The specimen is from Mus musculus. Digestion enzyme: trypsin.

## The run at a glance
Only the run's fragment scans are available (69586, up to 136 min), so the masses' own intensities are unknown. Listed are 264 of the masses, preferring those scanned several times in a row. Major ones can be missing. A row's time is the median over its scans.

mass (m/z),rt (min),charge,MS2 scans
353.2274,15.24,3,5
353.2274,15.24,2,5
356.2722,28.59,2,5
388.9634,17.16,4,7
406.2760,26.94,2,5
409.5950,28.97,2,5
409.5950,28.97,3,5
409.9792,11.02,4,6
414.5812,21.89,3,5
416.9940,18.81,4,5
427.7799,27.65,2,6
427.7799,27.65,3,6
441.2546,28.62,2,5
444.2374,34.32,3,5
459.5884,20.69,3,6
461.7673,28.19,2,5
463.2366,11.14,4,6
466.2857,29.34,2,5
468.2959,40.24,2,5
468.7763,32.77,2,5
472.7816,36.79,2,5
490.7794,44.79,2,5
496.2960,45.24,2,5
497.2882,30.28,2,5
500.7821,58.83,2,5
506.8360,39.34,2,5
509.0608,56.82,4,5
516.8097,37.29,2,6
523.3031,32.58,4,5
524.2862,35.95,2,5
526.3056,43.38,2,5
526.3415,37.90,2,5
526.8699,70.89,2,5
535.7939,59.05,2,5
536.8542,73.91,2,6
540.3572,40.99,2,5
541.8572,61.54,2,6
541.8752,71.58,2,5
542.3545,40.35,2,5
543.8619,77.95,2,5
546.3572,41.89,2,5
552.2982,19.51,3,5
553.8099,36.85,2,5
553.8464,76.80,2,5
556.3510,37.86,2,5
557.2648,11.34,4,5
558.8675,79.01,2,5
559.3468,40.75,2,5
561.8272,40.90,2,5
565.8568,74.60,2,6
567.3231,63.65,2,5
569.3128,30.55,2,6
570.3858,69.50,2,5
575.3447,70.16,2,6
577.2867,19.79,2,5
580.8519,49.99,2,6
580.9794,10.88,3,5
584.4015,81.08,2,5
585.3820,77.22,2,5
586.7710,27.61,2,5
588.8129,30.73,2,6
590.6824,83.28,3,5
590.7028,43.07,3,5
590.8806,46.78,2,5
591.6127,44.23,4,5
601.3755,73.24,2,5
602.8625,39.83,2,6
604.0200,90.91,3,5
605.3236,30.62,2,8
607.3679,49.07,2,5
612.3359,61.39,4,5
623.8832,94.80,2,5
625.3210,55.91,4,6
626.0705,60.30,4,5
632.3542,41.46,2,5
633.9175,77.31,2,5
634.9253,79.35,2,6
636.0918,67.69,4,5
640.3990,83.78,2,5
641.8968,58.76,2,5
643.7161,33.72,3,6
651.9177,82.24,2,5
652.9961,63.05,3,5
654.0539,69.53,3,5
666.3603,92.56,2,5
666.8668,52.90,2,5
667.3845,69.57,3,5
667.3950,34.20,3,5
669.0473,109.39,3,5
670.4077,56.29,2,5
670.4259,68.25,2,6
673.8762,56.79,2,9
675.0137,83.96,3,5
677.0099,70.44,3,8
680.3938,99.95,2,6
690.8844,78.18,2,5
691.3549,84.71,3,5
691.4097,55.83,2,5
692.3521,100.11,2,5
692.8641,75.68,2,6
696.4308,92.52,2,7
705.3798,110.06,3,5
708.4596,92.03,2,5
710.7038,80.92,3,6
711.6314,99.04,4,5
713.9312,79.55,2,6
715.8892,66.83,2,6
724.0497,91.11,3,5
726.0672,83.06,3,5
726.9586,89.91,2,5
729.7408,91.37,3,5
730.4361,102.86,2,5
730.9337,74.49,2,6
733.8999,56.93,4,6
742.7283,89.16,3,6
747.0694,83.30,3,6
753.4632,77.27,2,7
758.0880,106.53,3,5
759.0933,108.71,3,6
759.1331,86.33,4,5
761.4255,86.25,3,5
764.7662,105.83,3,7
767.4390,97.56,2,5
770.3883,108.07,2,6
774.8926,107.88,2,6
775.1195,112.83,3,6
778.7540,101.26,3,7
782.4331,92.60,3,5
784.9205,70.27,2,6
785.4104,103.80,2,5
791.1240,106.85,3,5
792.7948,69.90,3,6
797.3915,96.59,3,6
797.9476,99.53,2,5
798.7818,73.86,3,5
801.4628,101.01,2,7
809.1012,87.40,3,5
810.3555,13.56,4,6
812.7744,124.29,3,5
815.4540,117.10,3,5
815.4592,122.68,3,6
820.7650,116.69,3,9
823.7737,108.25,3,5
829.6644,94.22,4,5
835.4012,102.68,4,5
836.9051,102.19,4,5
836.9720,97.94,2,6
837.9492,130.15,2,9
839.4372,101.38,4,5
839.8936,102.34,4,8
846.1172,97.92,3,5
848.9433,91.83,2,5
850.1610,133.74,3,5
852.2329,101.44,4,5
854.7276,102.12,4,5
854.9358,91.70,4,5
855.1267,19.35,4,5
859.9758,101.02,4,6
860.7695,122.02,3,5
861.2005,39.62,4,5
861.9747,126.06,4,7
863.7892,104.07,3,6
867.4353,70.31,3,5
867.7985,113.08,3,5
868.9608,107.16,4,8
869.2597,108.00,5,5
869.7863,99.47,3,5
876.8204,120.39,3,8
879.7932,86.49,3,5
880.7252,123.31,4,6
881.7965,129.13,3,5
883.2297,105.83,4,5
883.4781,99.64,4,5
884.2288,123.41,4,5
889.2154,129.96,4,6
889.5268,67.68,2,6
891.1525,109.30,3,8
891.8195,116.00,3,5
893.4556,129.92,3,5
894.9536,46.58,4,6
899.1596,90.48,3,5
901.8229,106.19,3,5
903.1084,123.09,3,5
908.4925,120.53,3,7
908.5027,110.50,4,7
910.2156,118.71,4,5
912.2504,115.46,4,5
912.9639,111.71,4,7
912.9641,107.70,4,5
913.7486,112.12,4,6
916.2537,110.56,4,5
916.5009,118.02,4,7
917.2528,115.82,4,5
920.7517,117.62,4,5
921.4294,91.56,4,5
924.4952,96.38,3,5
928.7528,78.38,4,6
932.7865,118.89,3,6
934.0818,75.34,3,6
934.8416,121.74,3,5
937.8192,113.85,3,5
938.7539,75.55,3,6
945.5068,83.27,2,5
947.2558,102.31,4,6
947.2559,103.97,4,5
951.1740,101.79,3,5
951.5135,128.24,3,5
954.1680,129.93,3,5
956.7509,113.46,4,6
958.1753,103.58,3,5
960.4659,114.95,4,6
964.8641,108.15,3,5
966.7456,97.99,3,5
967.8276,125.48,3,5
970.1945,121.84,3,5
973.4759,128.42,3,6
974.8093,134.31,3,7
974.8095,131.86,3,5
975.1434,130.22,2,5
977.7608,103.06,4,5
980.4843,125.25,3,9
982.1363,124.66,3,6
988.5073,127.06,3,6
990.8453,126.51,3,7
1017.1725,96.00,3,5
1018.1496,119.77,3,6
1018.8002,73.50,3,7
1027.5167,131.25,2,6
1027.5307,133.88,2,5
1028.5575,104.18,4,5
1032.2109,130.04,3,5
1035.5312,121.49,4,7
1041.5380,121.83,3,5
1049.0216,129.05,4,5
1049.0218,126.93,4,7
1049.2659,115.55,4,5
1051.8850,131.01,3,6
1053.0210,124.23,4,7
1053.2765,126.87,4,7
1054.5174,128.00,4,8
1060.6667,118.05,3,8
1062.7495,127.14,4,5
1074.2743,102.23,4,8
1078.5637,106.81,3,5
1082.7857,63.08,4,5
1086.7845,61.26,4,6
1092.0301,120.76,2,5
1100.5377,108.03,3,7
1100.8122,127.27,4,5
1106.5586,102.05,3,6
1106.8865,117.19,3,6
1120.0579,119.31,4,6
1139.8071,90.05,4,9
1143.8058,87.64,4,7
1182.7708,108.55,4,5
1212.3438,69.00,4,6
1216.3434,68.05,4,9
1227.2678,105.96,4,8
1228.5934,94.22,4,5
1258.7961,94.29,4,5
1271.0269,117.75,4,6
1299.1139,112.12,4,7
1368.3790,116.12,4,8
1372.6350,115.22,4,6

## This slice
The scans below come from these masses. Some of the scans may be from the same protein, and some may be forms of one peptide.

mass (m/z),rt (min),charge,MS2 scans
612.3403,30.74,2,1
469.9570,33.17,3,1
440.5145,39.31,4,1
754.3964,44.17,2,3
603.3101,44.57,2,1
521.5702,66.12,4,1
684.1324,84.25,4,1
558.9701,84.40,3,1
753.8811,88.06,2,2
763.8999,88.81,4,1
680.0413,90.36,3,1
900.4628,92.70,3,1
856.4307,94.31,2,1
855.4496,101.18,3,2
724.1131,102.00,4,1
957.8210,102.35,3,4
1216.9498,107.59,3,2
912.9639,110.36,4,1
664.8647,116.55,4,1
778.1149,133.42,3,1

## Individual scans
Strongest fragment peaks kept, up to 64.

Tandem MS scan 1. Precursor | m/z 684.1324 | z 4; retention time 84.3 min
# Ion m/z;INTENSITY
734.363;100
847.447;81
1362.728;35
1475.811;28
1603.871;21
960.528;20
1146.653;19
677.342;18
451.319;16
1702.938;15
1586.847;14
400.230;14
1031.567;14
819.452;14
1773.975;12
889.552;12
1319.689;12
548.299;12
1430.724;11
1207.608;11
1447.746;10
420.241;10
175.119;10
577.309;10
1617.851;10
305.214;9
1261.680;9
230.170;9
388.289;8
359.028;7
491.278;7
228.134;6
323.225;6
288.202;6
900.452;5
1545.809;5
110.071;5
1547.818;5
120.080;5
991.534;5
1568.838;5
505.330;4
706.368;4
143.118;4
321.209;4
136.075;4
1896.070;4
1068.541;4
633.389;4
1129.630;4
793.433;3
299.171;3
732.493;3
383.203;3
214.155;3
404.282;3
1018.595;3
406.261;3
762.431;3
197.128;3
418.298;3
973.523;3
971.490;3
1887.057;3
Possible sequences: {"(+304.21)-DAGEGLLAVQITDQEGK(+304.21)PQR": "99%"}
From: Filamin-B (Flnb, Q80X90)
Labelled peaks: 175.12 = y1; 228.13 = internal VQ; 299.17 = internal AVQ; 305.21 = intact tag; 383.20 = y3-NH3; 400.23 = y3; 420.24 = b1; 491.28 = b2; 548.30 = b3; 677.34 = b4; 706.37 = a5; 734.36 = b5; 793.43 = y11-H2O 2+; 819.45 = a6; 847.45 = b6; 889.55 = y5; 960.53 = b7; 1018.60 = y6; 1031.57 = b8; 1129.63 = y7-NH3; 1146.65 = y7; 1261.68 = y8; 1362.73 = y9; 1475.81 = y10; 1586.85 = y11-NH3; 1603.87 = y11; 1702.94 = y12; 1773.98 = y13; 1887.06 = y14

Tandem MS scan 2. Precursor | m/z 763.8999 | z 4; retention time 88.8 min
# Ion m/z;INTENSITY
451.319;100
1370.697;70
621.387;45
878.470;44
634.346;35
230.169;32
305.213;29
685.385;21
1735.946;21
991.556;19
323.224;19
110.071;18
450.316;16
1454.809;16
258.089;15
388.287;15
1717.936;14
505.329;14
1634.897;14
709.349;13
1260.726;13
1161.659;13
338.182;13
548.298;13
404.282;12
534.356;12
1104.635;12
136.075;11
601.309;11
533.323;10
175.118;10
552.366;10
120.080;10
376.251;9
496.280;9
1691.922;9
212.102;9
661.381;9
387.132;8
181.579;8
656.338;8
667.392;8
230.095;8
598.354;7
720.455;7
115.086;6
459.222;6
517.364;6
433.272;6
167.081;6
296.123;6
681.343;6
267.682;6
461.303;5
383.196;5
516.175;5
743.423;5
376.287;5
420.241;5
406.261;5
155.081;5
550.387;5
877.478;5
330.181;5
Possible sequences: {"(+304.21)-AGSNMLLIGVHGPTTPC(+57.02)EEVSM(+15.99)K(+304.21)": "99%"}
From: Filamin-B (Flnb, Q80X90)
Labelled peaks: 110.07 = immonium H; 305.21 = intact tag; 376.25 = b1; 387.13 = internal PC(+57.02)E; 433.27 = b2; 451.32 = y1; 516.18 = internal PC(+57.02)EE; 534.36 = y2-CH4SO; 598.35 = y2; 621.39 = y3-CH4SO; 634.35 = b4; 685.39 = y3; 720.46 = y4-CH4SO; 877.48 = b15 2+; 878.47 = b6; 991.56 = b7; 1104.64 = b8; 1161.66 = b9; 1260.73 = b10; 1454.81 = b12; 1634.90 = b14-H2O; 1735.95 = b15-H2O

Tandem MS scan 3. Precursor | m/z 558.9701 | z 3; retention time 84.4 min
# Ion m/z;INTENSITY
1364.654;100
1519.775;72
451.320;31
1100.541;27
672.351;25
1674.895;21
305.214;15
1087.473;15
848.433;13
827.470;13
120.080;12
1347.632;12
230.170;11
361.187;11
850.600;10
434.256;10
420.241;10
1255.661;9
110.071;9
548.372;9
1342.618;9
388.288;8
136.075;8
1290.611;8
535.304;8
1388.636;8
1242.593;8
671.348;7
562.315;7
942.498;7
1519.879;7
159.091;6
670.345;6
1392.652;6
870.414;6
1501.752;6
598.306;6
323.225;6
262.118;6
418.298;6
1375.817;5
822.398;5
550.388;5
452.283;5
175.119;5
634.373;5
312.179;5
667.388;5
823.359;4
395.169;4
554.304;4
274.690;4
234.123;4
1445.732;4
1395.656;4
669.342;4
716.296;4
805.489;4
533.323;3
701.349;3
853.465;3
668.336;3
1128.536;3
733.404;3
Possible sequences: {"(+304.21)-DLAEDAPWK(+304.21) with a sodium ion in place of a proton (+21.982 Da) (unlocalised)": "40%"}
From: Filamin-B (Flnb, Q80X90) (or a close relative), if the peptide is right
Labelled peaks: 159.09 = immonium W; 305.21 = intact tag; 420.24 = b1; 451.32 = y1; 533.32 = b2; 733.40 = b4; 805.49 = y4; 870.41 = b5; 942.50 = y5; 1255.66 = y8; 1674.90 = prec

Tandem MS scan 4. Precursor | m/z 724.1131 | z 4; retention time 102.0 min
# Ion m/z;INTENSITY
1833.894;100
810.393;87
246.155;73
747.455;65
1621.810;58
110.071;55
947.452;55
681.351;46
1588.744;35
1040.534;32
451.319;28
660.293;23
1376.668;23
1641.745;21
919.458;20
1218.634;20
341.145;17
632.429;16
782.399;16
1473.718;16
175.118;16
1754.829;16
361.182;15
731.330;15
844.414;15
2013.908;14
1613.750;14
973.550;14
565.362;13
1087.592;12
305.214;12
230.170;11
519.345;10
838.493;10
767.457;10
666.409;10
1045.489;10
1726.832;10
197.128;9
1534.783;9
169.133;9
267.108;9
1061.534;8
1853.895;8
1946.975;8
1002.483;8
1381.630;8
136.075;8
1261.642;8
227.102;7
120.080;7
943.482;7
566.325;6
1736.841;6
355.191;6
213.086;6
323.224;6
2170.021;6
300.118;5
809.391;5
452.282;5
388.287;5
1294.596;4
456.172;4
Possible sequences: {"(+304.21)-FNDEHIPDSPYLVPVIAPSDDAR, carrying a sodium ion in place of a proton (+21.982 Da) at an undetermined site": "90%"}
From: Filamin-B (Flnb, Q80X90)
Labelled peaks: 110.07 = immonium H; 120.08 = immonium F; 136.08 = immonium Y; 169.13 = internal VP-CO; 175.12 = y1; 197.13 = internal VP; 246.16 = y2; 267.11 = internal EH; 300.12 = internal PSD; 305.21 = intact tag; 361.18 = y3; 452.28 = b1; 566.33 = b2; 660.29 = y6; 681.35 = b3; 731.33 = y7; 782.40 = a4; 810.39 = b4; 844.41 = y8; 919.46 = a5; 943.48 = y9; 947.45 = b5; 1040.53 = y10; 1294.60 = b8; 1381.63 = b9; 1613.75 = a11; 1641.75 = b11; 1726.83 = a12; 1736.84 = y16; 1754.83 = b12; 1833.89 = y17; 1853.90 = b13; 1946.98 = y18

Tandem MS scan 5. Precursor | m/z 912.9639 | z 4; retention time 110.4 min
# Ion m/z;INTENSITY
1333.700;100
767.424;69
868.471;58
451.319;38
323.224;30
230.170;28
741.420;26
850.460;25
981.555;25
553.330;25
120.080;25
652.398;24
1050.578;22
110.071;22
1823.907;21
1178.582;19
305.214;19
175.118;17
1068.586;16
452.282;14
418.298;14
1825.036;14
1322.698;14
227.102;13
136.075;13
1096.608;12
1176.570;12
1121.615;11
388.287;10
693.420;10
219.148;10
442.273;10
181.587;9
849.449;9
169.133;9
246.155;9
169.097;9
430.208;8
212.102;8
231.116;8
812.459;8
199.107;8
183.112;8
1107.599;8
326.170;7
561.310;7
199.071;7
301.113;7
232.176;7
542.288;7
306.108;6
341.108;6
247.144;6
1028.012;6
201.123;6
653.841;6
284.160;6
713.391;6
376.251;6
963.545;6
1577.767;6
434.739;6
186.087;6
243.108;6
Possible sequences: {"(+304.21)-FTVDTISAGQGDVMVFVEDPEGNK(+304.21)EEAR": "99%"}
From: Filamin-B (Flnb, Q80X90)
Labelled peaks: 120.08 = immonium F; 175.12 = y1; 183.11 = internal TV-H2O; 186.09 = internal GQ; 199.11 = internal PE-CO; 201.12 = internal TV; 219.15 = internal VF-CO; 227.10 = internal PE; 231.12 = internal VM; 243.11 = internal GQG; 246.16 = y2; 247.14 = internal VF; 301.11 = internal QGD; 305.21 = intact tag; 452.28 = b1; 553.33 = b2; 652.40 = b3; 767.42 = b4; 850.46 = b5-H2O; 868.47 = b5; 963.55 = b6-H2O; 981.56 = b6; 1050.58 = y6; 1068.59 = b7; 1107.60 = y7; 1121.62 = b8-H2O; 1333.70 = y9; 1577.77 = y11; 1823.91 = y13

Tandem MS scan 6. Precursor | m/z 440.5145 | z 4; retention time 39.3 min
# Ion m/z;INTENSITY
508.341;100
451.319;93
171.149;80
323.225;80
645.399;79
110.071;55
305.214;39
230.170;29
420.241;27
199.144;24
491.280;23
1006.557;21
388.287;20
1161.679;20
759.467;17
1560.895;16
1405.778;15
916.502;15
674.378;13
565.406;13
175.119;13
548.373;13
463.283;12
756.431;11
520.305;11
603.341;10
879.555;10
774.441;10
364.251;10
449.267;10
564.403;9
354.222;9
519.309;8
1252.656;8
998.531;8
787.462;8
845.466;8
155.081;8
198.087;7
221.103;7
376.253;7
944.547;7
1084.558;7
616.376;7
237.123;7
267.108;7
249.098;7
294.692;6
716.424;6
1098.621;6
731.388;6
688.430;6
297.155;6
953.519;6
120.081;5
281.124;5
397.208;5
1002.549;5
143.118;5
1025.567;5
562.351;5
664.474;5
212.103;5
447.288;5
Possible sequences: {"(+304.21)-VVASGPGLEHGK(+304.21)": "99%"}
From: Filamin-B (Flnb, Q80X90)
Labelled peaks: 110.07 = immonium H; 212.10 = internal GPG; 305.21 = intact tag; 397.21 = internal PGLE; 451.32 = y1; 508.34 = y2; 645.40 = y3; 756.43 = y4-H2O; 774.44 = y4; 944.55 = y6; 1098.62 = y8

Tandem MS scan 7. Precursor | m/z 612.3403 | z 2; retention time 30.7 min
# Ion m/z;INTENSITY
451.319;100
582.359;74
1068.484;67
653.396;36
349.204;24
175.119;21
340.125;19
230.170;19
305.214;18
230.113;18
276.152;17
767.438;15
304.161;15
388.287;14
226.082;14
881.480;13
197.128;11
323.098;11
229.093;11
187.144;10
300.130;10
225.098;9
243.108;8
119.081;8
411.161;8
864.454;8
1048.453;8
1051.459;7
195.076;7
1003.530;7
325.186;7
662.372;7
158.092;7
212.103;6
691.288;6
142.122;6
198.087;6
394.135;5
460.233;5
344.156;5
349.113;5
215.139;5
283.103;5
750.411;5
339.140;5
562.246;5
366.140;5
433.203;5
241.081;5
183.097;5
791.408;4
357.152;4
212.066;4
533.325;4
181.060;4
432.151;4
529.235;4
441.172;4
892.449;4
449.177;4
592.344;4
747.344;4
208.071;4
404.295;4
Possible sequences: no reliable match
Some peaks fit a peptide that may have been co-isolated: (+304.21)-VEEEEER [z=2] - 175.12 = y1; 304.16 = y2; 433.20 = y3; 533.33 = b2; 562.25 = y4; 662.37 = b3; 691.29 = y5; 791.41 = b4

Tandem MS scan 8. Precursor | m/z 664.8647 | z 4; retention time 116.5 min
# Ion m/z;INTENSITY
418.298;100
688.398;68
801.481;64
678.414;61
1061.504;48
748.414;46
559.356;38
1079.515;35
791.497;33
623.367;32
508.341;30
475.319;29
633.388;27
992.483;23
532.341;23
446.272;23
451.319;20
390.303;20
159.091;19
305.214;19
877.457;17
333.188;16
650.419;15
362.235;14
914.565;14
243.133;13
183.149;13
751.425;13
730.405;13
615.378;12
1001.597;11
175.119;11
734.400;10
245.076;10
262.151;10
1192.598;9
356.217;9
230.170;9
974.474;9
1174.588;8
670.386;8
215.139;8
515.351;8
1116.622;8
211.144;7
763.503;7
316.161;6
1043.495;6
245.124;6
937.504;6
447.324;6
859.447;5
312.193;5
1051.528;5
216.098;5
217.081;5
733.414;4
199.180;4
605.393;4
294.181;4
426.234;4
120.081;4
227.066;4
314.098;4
Possible sequences: {"(+304.21)-IPYLPITNFNQNWQDGK(+304.21)": "99%"}
From: Filamin-B (Flnb, Q80X90)
Labelled peaks: 120.08 = immonium F; 159.09 = immonium W; 294.18 = internal PIT-H2O; 305.21 = intact tag; 312.19 = internal PIT; 390.30 = a1; 418.30 = b1; 426.23 = internal PITN; 451.32 = y1; 508.34 = y2; 515.35 = b2; 623.37 = y3; 650.42 = a3; 678.41 = b3; 733.41 = y4-H2O; 734.40 = y4-NH3; 751.43 = y4; 763.50 = a4; 791.50 = b4; 937.50 = y5

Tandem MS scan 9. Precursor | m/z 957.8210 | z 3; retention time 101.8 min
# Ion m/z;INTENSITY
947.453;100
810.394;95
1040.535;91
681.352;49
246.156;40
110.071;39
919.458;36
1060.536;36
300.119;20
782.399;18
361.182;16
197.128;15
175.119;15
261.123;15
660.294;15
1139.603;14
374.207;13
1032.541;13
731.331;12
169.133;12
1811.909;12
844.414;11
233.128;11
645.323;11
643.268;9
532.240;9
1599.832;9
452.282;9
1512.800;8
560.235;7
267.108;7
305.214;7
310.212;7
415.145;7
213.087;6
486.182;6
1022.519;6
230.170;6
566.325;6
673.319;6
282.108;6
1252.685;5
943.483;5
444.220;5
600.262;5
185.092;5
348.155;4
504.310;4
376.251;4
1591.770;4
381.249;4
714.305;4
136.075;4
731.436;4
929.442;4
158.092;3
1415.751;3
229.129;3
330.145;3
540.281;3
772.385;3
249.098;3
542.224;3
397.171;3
Relative to scan 4, this peptide measures about 21.98 Da lighter. Shared peaks include scan 4's y1, y2, y3, y6, y7, y8, y9 and y10. Shifted by that mass: scan 4's y17 to 1811.91.
Possible sequences: {"(+304.21)-FNDEHIPDSPYLVPVIAPSDDAR": "99%"}
From: Filamin-B (Flnb, Q80X90)
Labelled peaks: 110.07 = immonium H; 136.08 = immonium Y; 158.09 = y1-NH3; 169.13 = internal VP-CO; 175.12 = y1; 185.09 = internal SP; 197.13 = internal VP; 213.09 = internal PD; 229.13 = y2-NH3; 233.13 = internal PY-CO; 246.16 = y2; 249.10 = internal EH-H2O; 261.12 = internal PY; 267.11 = internal EH; 282.11 = internal PDS-H2O; 300.12 = internal PDS; 305.21 = intact tag; 310.21 = internal LVP; 330.15 = internal SPY-H2O; 348.16 = internal SPY; 361.18 = y3; 374.21 = internal PYL; 381.25 = internal PVIA; 397.17 = internal PDSP; 415.15 = internal PSDD; 452.28 = b1; 486.18 = internal PSDDA; 560.24 = internal PDSPY; 566.33 = b2; 643.27 = y6-NH3; 660.29 = y6; 673.32 = internal PDSPYL; 681.35 = b3; 714.31 = y7-NH3; 731.33 = y7; 782.40 = a4; 810.39 = b4; 844.41 = y8; 919.46 = a5; 929.44 = b5-H2O; 943.48 = y9; 947.45 = b5; 1022.52 = y10-H2O; 1032.54 = a6; 1040.54 = y10; 1060.54 = b6; 1139.60 = y11; 1252.69 = y12; 1415.75 = y13; 1512.80 = y14; 1599.83 = y15; 1811.91 = y17

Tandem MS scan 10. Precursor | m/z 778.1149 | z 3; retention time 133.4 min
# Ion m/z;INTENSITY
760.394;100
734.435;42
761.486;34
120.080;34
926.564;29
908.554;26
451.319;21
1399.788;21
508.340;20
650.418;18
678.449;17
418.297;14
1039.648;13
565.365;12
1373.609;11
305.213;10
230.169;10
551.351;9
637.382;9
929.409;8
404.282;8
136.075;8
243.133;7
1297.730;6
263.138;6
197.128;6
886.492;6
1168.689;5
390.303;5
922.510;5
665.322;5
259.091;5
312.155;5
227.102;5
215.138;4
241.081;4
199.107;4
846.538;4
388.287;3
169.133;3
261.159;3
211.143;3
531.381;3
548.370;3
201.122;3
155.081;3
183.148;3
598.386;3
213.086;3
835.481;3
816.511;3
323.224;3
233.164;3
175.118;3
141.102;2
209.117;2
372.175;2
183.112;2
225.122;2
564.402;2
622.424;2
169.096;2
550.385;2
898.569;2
Possible sequences: {"(+304.21)-IFLTFLEELSTPEGK(+304.21)": "99%"}
From: Protein TASOR (Tasor, Q69ZR9)
Labelled peaks: 120.08 = immonium F; 183.11 = internal LS-H2O; 197.13 = internal LT-H2O; 199.11 = internal TP; 201.12 = internal LS; 215.14 = internal LT; 225.12 = internal LE-H2O; 227.10 = internal PE; 233.16 = internal FL-CO; 241.08 = internal EE-H2O; 243.13 = internal LE; 259.09 = internal EE; 261.16 = internal FL; 305.21 = intact tag; 372.18 = internal LEE; 390.30 = a1; 418.30 = b1; 451.32 = y1; 508.34 = y2; 565.37 = b2; 637.38 = y3; 678.45 = b3; 734.44 = y4; 761.49 = b4-H2O; 835.48 = y5; 898.57 = a5; 908.55 = b5-H2O; 922.51 = y6; 926.56 = b5; 1039.65 = b6; 1168.69 = b7; 1297.73 = b8

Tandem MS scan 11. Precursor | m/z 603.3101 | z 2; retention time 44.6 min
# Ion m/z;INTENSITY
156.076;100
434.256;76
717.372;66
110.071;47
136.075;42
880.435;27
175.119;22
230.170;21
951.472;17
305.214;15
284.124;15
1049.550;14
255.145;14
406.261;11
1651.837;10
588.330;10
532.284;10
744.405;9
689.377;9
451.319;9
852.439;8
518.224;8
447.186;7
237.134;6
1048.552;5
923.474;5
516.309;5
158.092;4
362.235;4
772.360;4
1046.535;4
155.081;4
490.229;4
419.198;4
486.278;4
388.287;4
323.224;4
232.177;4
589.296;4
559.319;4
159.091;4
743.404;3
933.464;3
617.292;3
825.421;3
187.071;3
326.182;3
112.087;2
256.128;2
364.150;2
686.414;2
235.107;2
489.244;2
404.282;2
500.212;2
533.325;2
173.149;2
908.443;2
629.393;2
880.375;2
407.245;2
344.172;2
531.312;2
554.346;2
Possible sequences: {"(+304.21)-EPGEYAVH": "99%"}
From: Filamin-B (Flnb, Q80X90) (or a close relative)
Labelled peaks: 110.07 = immonium H; 136.08 = immonium Y; 155.08 = internal PG; 156.08 = y1; 187.07 = internal GE; 235.11 = internal YA; 237.13 = y2-H2O; 255.15 = y2; 284.12 = internal PGE; 305.21 = intact tag; 326.18 = y3; 364.15 = internal EYA; 406.26 = a1; 434.26 = b1; 447.19 = internal PGEY; 489.24 = y4; 518.22 = internal PGEYA; 531.31 = b2; 588.33 = b3; 617.29 = internal PGEYAV; 689.38 = a4; 717.37 = b4; 772.36 = y7; 852.44 = a5; 880.44 = b5; 923.47 = a6; 933.46 = b6-H2O; 951.47 = b6

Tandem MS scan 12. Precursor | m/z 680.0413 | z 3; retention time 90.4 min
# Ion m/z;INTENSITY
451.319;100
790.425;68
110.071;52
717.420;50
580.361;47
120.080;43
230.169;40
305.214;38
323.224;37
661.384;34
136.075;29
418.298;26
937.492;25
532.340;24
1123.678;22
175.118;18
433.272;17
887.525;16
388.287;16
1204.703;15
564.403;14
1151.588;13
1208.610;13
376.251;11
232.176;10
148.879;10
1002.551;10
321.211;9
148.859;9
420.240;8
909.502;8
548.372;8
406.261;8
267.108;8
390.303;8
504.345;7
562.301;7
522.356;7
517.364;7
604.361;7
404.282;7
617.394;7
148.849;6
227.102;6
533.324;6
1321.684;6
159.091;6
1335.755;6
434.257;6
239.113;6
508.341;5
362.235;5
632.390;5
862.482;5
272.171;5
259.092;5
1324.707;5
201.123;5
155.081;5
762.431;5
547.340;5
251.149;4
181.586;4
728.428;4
Possible sequences: {"(+304.21)-AGVEEFVDGLHEK(+304.21)": "99%"}
From: Protein TASOR (Tasor, Q69ZR9)
Labelled peaks: 110.07 = immonium H; 120.08 = immonium F; 239.11 = internal HE-CO; 251.15 = internal LH; 259.09 = internal EE; 267.11 = internal HE; 305.21 = intact tag; 376.25 = b1; 433.27 = b2; 451.32 = y1; 504.35 = a3; 532.34 = b3; 580.36 = y2; 661.38 = b4; 717.42 = y3; 762.43 = a5; 790.43 = b5; 887.53 = y5; 909.50 = a6; 937.49 = b6; 1002.55 = y6; 1151.59 = b8; 1208.61 = b9; 1321.68 = b10

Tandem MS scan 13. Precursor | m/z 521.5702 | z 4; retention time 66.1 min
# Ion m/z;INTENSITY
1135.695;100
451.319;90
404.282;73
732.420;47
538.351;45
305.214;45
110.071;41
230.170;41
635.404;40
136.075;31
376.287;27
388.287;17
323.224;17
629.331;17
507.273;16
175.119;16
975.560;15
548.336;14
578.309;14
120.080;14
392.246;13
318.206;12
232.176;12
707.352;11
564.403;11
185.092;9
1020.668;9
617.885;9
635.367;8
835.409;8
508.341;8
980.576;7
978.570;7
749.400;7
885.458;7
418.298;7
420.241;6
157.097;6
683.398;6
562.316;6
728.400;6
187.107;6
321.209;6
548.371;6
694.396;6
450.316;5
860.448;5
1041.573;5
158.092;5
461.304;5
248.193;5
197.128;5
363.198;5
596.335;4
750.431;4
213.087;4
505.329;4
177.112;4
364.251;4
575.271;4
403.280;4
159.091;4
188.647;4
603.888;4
Possible sequences: {"(+304.21)-VPSK(+304.21)DVVDPSK(+304.21)": "99%"}
From: Filamin-B (Flnb, Q80X90)
Labelled peaks: 157.10 = internal PS-CO; 185.09 = internal PS; 213.09 = internal DP; 305.21 = intact tag; 318.21 = y3 2+; 376.29 = a1; 404.28 = b1; 451.32 = y1; 538.35 = y2; 548.34 = internal K(+304.21)D; 617.89 = b6 2+; 635.37 = internal SK(+304.21)D; 635.40 = y3; 732.42 = y4-H2O; 750.43 = y4; 1020.67 = b4; 1135.70 = b5

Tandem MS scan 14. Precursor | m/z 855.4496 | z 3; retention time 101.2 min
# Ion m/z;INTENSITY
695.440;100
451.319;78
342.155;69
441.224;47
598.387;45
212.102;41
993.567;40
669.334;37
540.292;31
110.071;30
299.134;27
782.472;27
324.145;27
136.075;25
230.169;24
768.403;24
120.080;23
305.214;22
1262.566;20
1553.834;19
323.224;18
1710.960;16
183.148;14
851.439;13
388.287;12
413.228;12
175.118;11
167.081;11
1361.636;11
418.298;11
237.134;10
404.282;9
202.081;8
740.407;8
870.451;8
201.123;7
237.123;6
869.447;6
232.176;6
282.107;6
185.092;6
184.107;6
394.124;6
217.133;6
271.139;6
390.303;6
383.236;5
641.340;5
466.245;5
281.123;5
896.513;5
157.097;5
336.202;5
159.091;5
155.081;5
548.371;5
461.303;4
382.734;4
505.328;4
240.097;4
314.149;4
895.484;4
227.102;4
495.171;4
Possible sequences: {"GFHVVEVTYDDVPIPNSPFK(+304.21)": "99%"}
From: Filamin-B (Flnb, Q80X90)
Labelled peaks: 110.07 = immonium H; 120.08 = immonium F; 136.08 = immonium Y; 157.10 = internal SP-CO; 167.08 = internal SP-H2O; 184.11 = internal PN-CO; 185.09 = internal SP; 201.12 = internal VT; 202.08 = internal NS; 212.10 = internal PN; 237.13 = internal HV; 281.12 = internal PNS-H2O; 299.13 = internal PNS; 305.21 = intact tag; 324.15 = b3-H2O; 336.20 = internal HVV; 342.16 = b3; 382.73 = y4-H2O 2+; 394.12 = internal YDD; 413.23 = a4; 441.22 = b4; 451.32 = y1; 495.17 = internal TYDD; 540.29 = b5; 598.39 = y2; 641.34 = a6; 669.33 = b6; 695.44 = y3; 740.41 = a7; 768.40 = b7; 782.47 = y4; 851.44 = b8-H2O; 869.45 = b8; 896.51 = y5; 993.57 = y6; 1262.57 = b11; 1361.64 = b12

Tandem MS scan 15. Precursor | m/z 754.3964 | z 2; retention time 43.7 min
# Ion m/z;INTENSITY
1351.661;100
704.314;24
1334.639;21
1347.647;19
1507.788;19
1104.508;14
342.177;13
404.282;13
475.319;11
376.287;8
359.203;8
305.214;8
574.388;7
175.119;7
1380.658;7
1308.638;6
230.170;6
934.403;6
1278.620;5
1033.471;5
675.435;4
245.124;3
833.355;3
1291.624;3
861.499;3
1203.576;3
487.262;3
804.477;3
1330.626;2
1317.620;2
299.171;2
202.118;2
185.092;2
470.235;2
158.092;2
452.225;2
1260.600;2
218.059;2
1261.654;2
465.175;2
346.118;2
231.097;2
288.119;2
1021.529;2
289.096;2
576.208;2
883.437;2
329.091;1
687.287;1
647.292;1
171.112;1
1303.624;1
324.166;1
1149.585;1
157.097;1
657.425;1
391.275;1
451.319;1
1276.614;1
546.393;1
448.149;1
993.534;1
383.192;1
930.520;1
Possible sequences: {"(+304.21)-VAVTEGC(+57.02)QPSR": "99%"}
From: Filamin-B (Flnb, Q80X90)
Labelled peaks: 158.09 = y1-NH3; 175.12 = y1; 245.12 = y2-NH3; 288.12 = internal TEG; 305.21 = intact tag; 342.18 = y3-NH3; 346.12 = internal GC(+57.02)Q; 359.20 = y3; 376.29 = a1; 404.28 = b1; 448.15 = internal TEGC(+57.02); 470.24 = y4-NH3; 475.32 = b2; 487.26 = y4; 546.39 = a3; 574.39 = b3; 647.29 = y5; 657.43 = b4-H2O; 675.44 = b4; 687.29 = y6-NH3; 704.31 = y6; 804.48 = b5; 833.36 = y7; 861.50 = b6; 934.40 = y8; 993.53 = a7; 1021.53 = b7; 1033.47 = y9; 1104.51 = y10; 1149.59 = b8; 1507.79 = prec

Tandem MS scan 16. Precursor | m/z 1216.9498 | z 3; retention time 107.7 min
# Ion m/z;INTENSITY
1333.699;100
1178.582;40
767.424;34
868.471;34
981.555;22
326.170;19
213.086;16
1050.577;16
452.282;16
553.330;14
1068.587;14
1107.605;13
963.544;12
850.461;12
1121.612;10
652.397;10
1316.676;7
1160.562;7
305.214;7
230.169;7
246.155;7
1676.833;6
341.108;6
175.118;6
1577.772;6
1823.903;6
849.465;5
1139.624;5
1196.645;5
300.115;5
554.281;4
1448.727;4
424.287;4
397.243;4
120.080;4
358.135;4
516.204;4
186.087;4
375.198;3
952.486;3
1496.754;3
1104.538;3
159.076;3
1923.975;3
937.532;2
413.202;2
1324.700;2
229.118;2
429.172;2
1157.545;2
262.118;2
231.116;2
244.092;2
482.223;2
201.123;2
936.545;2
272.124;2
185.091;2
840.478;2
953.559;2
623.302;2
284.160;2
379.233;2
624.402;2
Same neutral mass as scan 5, in a different charge state, but 3 min earlier. Recurring here: that scan's b7, y1, y2, y6, y7, y9, y11 and y13.
Possible sequences: {"(+304.21)-FTVDTISAGQGDVMVFVEDPEGNK(+304.21)EEAR": "99%"}
From: Filamin-B (Flnb, Q80X90)
Labelled peaks: 120.08 = immonium F; 159.08 = internal SA; 175.12 = y1; 185.09 = internal DP-CO; 186.09 = internal GQ; 201.12 = internal TV; 213.09 = internal DP; 229.12 = internal VE; 231.12 = internal VM; 246.16 = y2; 272.12 = internal GDV; 305.21 = intact tag; 358.14 = internal GQGD; 375.20 = y3; 424.29 = a1; 452.28 = b1; 553.33 = b2; 624.40 = a3; 652.40 = b3; 767.42 = b4; 840.48 = a5; 850.46 = b5-H2O; 868.47 = b5; 936.55 = y5; 953.56 = a6; 963.54 = b6-H2O; 981.56 = b6; 1050.58 = y6; 1068.59 = b7; 1107.61 = y7; 1121.61 = b8-H2O; 1139.62 = b8; 1196.65 = b9; 1316.68 = y9-NH3; 1324.70 = b10; 1333.70 = y9; 1448.73 = y10; 1496.75 = b12; 1577.77 = y11; 1676.83 = y12; 1823.90 = y13

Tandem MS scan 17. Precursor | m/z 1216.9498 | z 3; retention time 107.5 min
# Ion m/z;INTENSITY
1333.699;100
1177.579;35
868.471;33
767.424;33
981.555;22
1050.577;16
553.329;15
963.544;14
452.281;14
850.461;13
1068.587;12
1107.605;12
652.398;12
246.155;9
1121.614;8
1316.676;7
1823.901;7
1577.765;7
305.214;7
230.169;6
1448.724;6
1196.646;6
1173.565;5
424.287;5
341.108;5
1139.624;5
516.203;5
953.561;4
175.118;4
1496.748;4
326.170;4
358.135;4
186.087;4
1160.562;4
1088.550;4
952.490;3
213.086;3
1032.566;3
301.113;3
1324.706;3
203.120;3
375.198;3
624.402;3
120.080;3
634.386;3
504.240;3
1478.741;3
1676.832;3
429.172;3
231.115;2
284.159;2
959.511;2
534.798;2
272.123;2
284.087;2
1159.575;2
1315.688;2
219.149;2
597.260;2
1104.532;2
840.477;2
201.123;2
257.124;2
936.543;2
Same precursor as scan 16 and at about the same time. Shared peaks include that scan's y5, y6, y7, y9, y10, y11, y12 and y13.
Possible sequences: {"(+304.21)-FTVDTISAGQGDVMVFVEDPEGNK(+304.21)EEAR": "99%"}
From: Filamin-B (Flnb, Q80X90)
Labelled peaks: 120.08 = immonium F; 175.12 = y1; 186.09 = internal GQ; 201.12 = internal TV; 203.12 = internal VM-CO; 213.09 = internal DP; 231.12 = internal VM; 246.16 = y2; 257.12 = internal AGQ; 272.12 = internal GDV; 301.11 = internal QGD; 305.21 = intact tag; 358.14 = internal GQGD; 375.20 = y3; 424.29 = a1; 452.28 = b1; 504.24 = y4; 553.33 = b2; 624.40 = a3; 634.39 = b3-H2O; 652.40 = b3; 767.42 = b4; 840.48 = a5; 850.46 = b5-H2O; 868.47 = b5; 936.54 = y5; 953.56 = a6; 959.51 = internal PEGNK(+304.21)E; 963.54 = b6-H2O; 981.56 = b6; 1032.57 = y6-H2O; 1050.58 = y6; 1068.59 = b7; 1107.61 = y7; 1121.61 = b8-H2O; 1139.62 = b8; 1196.65 = b9; 1315.69 = y9-H2O; 1316.68 = y9-NH3; 1324.71 = b10; 1333.70 = y9; 1448.72 = y10; 1478.74 = b12-H2O; 1496.75 = b12; 1577.77 = y11; 1676.83 = y12; 1823.90 = y13

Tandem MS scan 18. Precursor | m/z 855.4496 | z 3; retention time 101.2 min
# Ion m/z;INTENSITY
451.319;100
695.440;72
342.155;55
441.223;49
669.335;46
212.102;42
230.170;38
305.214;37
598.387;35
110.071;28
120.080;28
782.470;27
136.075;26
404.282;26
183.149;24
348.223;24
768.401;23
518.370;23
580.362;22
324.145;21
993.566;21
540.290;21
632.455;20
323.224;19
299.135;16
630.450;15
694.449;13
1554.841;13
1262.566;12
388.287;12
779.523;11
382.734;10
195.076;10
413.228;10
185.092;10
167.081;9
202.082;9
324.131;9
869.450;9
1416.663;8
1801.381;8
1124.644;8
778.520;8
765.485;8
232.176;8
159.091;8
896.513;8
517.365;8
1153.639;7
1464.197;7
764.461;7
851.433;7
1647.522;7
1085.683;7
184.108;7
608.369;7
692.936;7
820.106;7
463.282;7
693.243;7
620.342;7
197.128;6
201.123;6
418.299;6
Same precursor as scan 14 and at about the same time. Recurring here: scan 14's b8, b11, y1, y2, y3, y4, y5 and y6.
Possible sequences: {"GFHVVEVTYDDVPIPNSPFK(+304.21)": "99%"}
From: Filamin-B (Flnb, Q80X90)
Labelled peaks: 110.07 = immonium H; 120.08 = immonium F; 136.08 = immonium Y; 167.08 = internal SP-H2O; 184.11 = internal PN-CO; 185.09 = internal SP; 197.13 = internal VP; 201.12 = internal VT; 202.08 = internal NS; 212.10 = internal PN; 299.14 = internal PNS; 305.21 = intact tag; 324.15 = b3-H2O; 342.16 = b3; 348.22 = y3 2+; 382.73 = y4-H2O 2+; 413.23 = a4; 441.22 = b4; 451.32 = y1; 540.29 = b5; 598.39 = y2; 669.34 = b6; 695.44 = y3; 764.46 = y4-H2O; 768.40 = b7; 782.47 = y4; 851.43 = b8-H2O; 869.45 = b8; 896.51 = y5; 993.57 = y6; 1262.57 = b11

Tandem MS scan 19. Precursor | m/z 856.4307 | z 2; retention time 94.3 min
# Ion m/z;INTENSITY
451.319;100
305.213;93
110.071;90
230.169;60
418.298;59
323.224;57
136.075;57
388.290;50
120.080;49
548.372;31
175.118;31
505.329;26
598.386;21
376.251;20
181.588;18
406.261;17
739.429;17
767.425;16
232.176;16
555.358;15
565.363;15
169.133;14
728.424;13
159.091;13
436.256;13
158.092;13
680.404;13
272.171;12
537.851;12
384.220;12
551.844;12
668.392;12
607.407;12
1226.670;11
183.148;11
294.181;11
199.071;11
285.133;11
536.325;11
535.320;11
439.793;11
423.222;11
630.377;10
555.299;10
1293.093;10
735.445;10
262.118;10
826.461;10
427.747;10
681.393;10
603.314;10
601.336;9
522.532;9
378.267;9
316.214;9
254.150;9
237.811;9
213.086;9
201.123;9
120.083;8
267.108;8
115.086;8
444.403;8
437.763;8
Possible sequences: no confident match

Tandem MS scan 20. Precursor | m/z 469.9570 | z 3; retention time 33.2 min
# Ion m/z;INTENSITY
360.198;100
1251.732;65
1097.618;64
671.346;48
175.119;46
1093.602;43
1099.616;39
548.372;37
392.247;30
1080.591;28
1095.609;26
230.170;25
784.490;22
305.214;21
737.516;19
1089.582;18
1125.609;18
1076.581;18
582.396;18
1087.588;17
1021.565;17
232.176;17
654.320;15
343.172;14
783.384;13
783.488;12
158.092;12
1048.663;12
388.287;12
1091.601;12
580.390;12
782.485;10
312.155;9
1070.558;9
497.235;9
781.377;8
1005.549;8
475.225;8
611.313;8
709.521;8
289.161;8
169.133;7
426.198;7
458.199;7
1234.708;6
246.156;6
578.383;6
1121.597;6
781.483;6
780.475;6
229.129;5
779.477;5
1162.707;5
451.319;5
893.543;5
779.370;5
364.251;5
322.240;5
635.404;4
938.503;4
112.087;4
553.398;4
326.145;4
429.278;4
Possible sequences: {"(+304.21)-K(+304.21)PVDNAR": "99%"}
From: Filamin-B (Flnb, Q80X90)
Labelled peaks: 112.09 = immonium R-NH3; 158.09 = y1-NH3; 175.12 = y1; 229.13 = y2-NH3; 246.16 = y2; 305.21 = intact tag; 312.16 = internal PVD; 343.17 = y3-NH3; 360.20 = y3; 426.20 = internal PVDN; 458.20 = y4-NH3; 475.23 = y4; 497.24 = internal PVDNA; 654.32 = y6-NH3; 671.35 = y6; 709.52 = a1; 737.52 = b1; 1048.66 = b4; 1162.71 = b5

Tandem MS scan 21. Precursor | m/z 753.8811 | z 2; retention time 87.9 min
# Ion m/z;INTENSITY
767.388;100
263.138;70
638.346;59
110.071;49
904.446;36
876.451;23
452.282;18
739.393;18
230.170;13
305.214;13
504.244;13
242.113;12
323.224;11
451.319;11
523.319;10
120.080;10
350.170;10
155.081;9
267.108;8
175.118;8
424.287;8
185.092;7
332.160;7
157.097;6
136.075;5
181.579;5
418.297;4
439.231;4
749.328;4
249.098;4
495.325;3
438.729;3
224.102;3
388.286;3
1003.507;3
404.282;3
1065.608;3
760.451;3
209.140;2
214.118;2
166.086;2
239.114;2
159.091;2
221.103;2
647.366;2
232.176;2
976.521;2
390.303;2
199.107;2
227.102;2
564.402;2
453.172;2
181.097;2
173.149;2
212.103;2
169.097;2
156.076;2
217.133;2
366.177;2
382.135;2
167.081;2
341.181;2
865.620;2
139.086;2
Possible sequences: {"(+304.21)-FADEHVPGSPF": "99%"}
From: Filamin-B (Flnb, Q80X90)
Labelled peaks: 110.07 = immonium H; 120.08 = immonium F; 155.08 = internal PG; 157.10 = internal SP-CO; 166.09 = y1; 167.08 = internal SP-H2O; 185.09 = internal SP; 224.10 = internal PGS-H2O; 239.11 = internal EH-CO; 242.11 = internal PGS; 249.10 = internal EH-H2O; 263.14 = y2; 267.11 = internal EH; 305.21 = intact tag; 332.16 = y3-H2O; 341.18 = internal VPGS; 350.17 = y3; 366.18 = internal EHV; 382.14 = internal DEH; 424.29 = a1; 452.28 = b1; 453.17 = internal ADEH; 495.33 = a2; 504.24 = y5; 523.32 = b2; 638.35 = b3; 739.39 = a4; 767.39 = b4; 876.45 = a5; 904.45 = b5; 1003.51 = b6

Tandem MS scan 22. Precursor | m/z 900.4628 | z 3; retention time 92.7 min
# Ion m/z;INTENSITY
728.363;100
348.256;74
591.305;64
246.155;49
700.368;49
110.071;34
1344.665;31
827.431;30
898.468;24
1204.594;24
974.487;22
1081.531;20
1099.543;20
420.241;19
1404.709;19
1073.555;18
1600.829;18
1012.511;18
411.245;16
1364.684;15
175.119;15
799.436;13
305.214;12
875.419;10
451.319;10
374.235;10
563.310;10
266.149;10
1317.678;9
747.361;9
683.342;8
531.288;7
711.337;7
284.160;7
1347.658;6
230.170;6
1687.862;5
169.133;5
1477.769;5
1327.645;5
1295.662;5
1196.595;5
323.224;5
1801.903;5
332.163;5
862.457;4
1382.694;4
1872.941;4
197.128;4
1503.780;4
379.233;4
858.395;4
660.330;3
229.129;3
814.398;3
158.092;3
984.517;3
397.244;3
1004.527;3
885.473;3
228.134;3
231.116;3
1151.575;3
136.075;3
Possible sequences: {"(+304.21)-N(+0.98)GNHVANSPVSIMVVQSEIGDAR": "98%"}
From: Filamin-B (Flnb, Q80X90)
Labelled peaks: 110.07 = immonium H; 158.09 = y1-NH3; 169.13 = internal PV-CO; 175.12 = y1; 197.13 = internal PV; 228.13 = internal VQ; 229.13 = y2-NH3; 231.12 = internal MV; 246.16 = y2; 266.15 = y5 2+; 284.16 = internal SPV; 305.21 = intact tag; 332.16 = internal SIM; 397.24 = internal PVSI; 420.24 = b1; 531.29 = y5; 563.31 = a3; 591.31 = b3; 660.33 = y6; 683.34 = b11-NH3 2+; 700.37 = a4; 711.34 = b4-NH3; 728.36 = b4; 747.36 = y7; 799.44 = a5; 827.43 = b5; 858.40 = y8-NH3; 875.42 = y8; 898.47 = b6; 974.49 = y9; 984.52 = a7; 1012.51 = b7; 1073.56 = y10; 1081.53 = b8-H2O; 1099.54 = b8; 1196.60 = b9; 1204.59 = y11; 1295.66 = b10; 1317.68 = y12; 1364.68 = b11-H2O; 1382.69 = b11; 1404.71 = y13; 1477.77 = b12-H2O; 1503.78 = y14; 1600.83 = y15; 1687.86 = y16; 1801.90 = y17; 1872.94 = y18

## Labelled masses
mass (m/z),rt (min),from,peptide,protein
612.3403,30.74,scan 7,no label,-
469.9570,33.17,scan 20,(+304.21)-K(+304.21)PVDNAR,Flnb
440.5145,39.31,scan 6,(+304.21)-VVASGPGLEHGK(+304.21),Flnb
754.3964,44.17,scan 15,(+304.21)-VAVTEGC(+57.02)QPSR,Flnb
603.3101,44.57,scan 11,(+304.21)-EPGEYAVH,Flnb (or a close relative)
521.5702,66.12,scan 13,(+304.21)-VPSK(+304.21)DVVDPSK(+304.21),Flnb
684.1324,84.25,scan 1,(+304.21)-DAGEGLLAVQITDQEGK(+304.21)PQR,Flnb
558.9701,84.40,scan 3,"(+304.21)-DLAEDAPWK(+304.21) plus a sodium ion in place of a proton (+21.982 Da), site not determined (only a guess)","Flnb (or a close relative), if the peptide is right"
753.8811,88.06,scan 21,(+304.21)-FADEHVPGSPF,Flnb
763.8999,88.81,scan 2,(+304.21)-AGSNMLLIGVHGPTTPC(+57.02)EEVSM(+15.99)K(+304.21),Flnb
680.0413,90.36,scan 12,(+304.21)-AGVEEFVDGLHEK(+304.21),Tasor
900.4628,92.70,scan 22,(+304.21)-N(+0.98)GNHVANSPVSIMVVQSEIGDAR,Flnb
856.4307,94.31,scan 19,no label,-
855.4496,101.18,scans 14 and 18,GFHVVEVTYDDVPIPNSPFK(+304.21),Flnb
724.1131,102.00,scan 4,"(+304.21)-FNDEHIPDSPYLVPVIAPSDDAR and a sodium ion in place of a proton (+21.982 Da), position not fixed by the fragments",Flnb
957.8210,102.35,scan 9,(+304.21)-FNDEHIPDSPYLVPVIAPSDDAR,Flnb
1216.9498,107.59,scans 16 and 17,(+304.21)-FTVDTISAGQGDVMVFVEDPEGNK(+304.21)EEAR,Flnb
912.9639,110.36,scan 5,(+304.21)-FTVDTISAGQGDVMVFVEDPEGNK(+304.21)EEAR,Flnb
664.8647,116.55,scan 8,(+304.21)-IPYLPITNFNQNWQDGK(+304.21),Flnb
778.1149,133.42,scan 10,(+304.21)-IFLTFLEELSTPEGK(+304.21),Tasor

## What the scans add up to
- Scans 1, 2, 4, 5, 6, 8, 9, 11, 13, 14, 15, 16, 17, 18, 20, 21 and 22: 13 peptides of Filamin-B (Flnb, Q80X90). These scans cover residues 153-169, 193-199, 277-304, 612-619, 1136-1147, 1300-1330, 1413-1423, 1546-1565, 1981-2003, 2075-2085, 2266-2288 and 2540-2562 of its 2602 residues. 1 of the peptides could also come from a close relative. Scan 3 may belong here too.
- Scans 10 and 12: 2 peptides of Protein TASOR (Tasor, Q69ZR9). These scans cover residues 1027-1039 and 1303-1317 of its 1610 residues.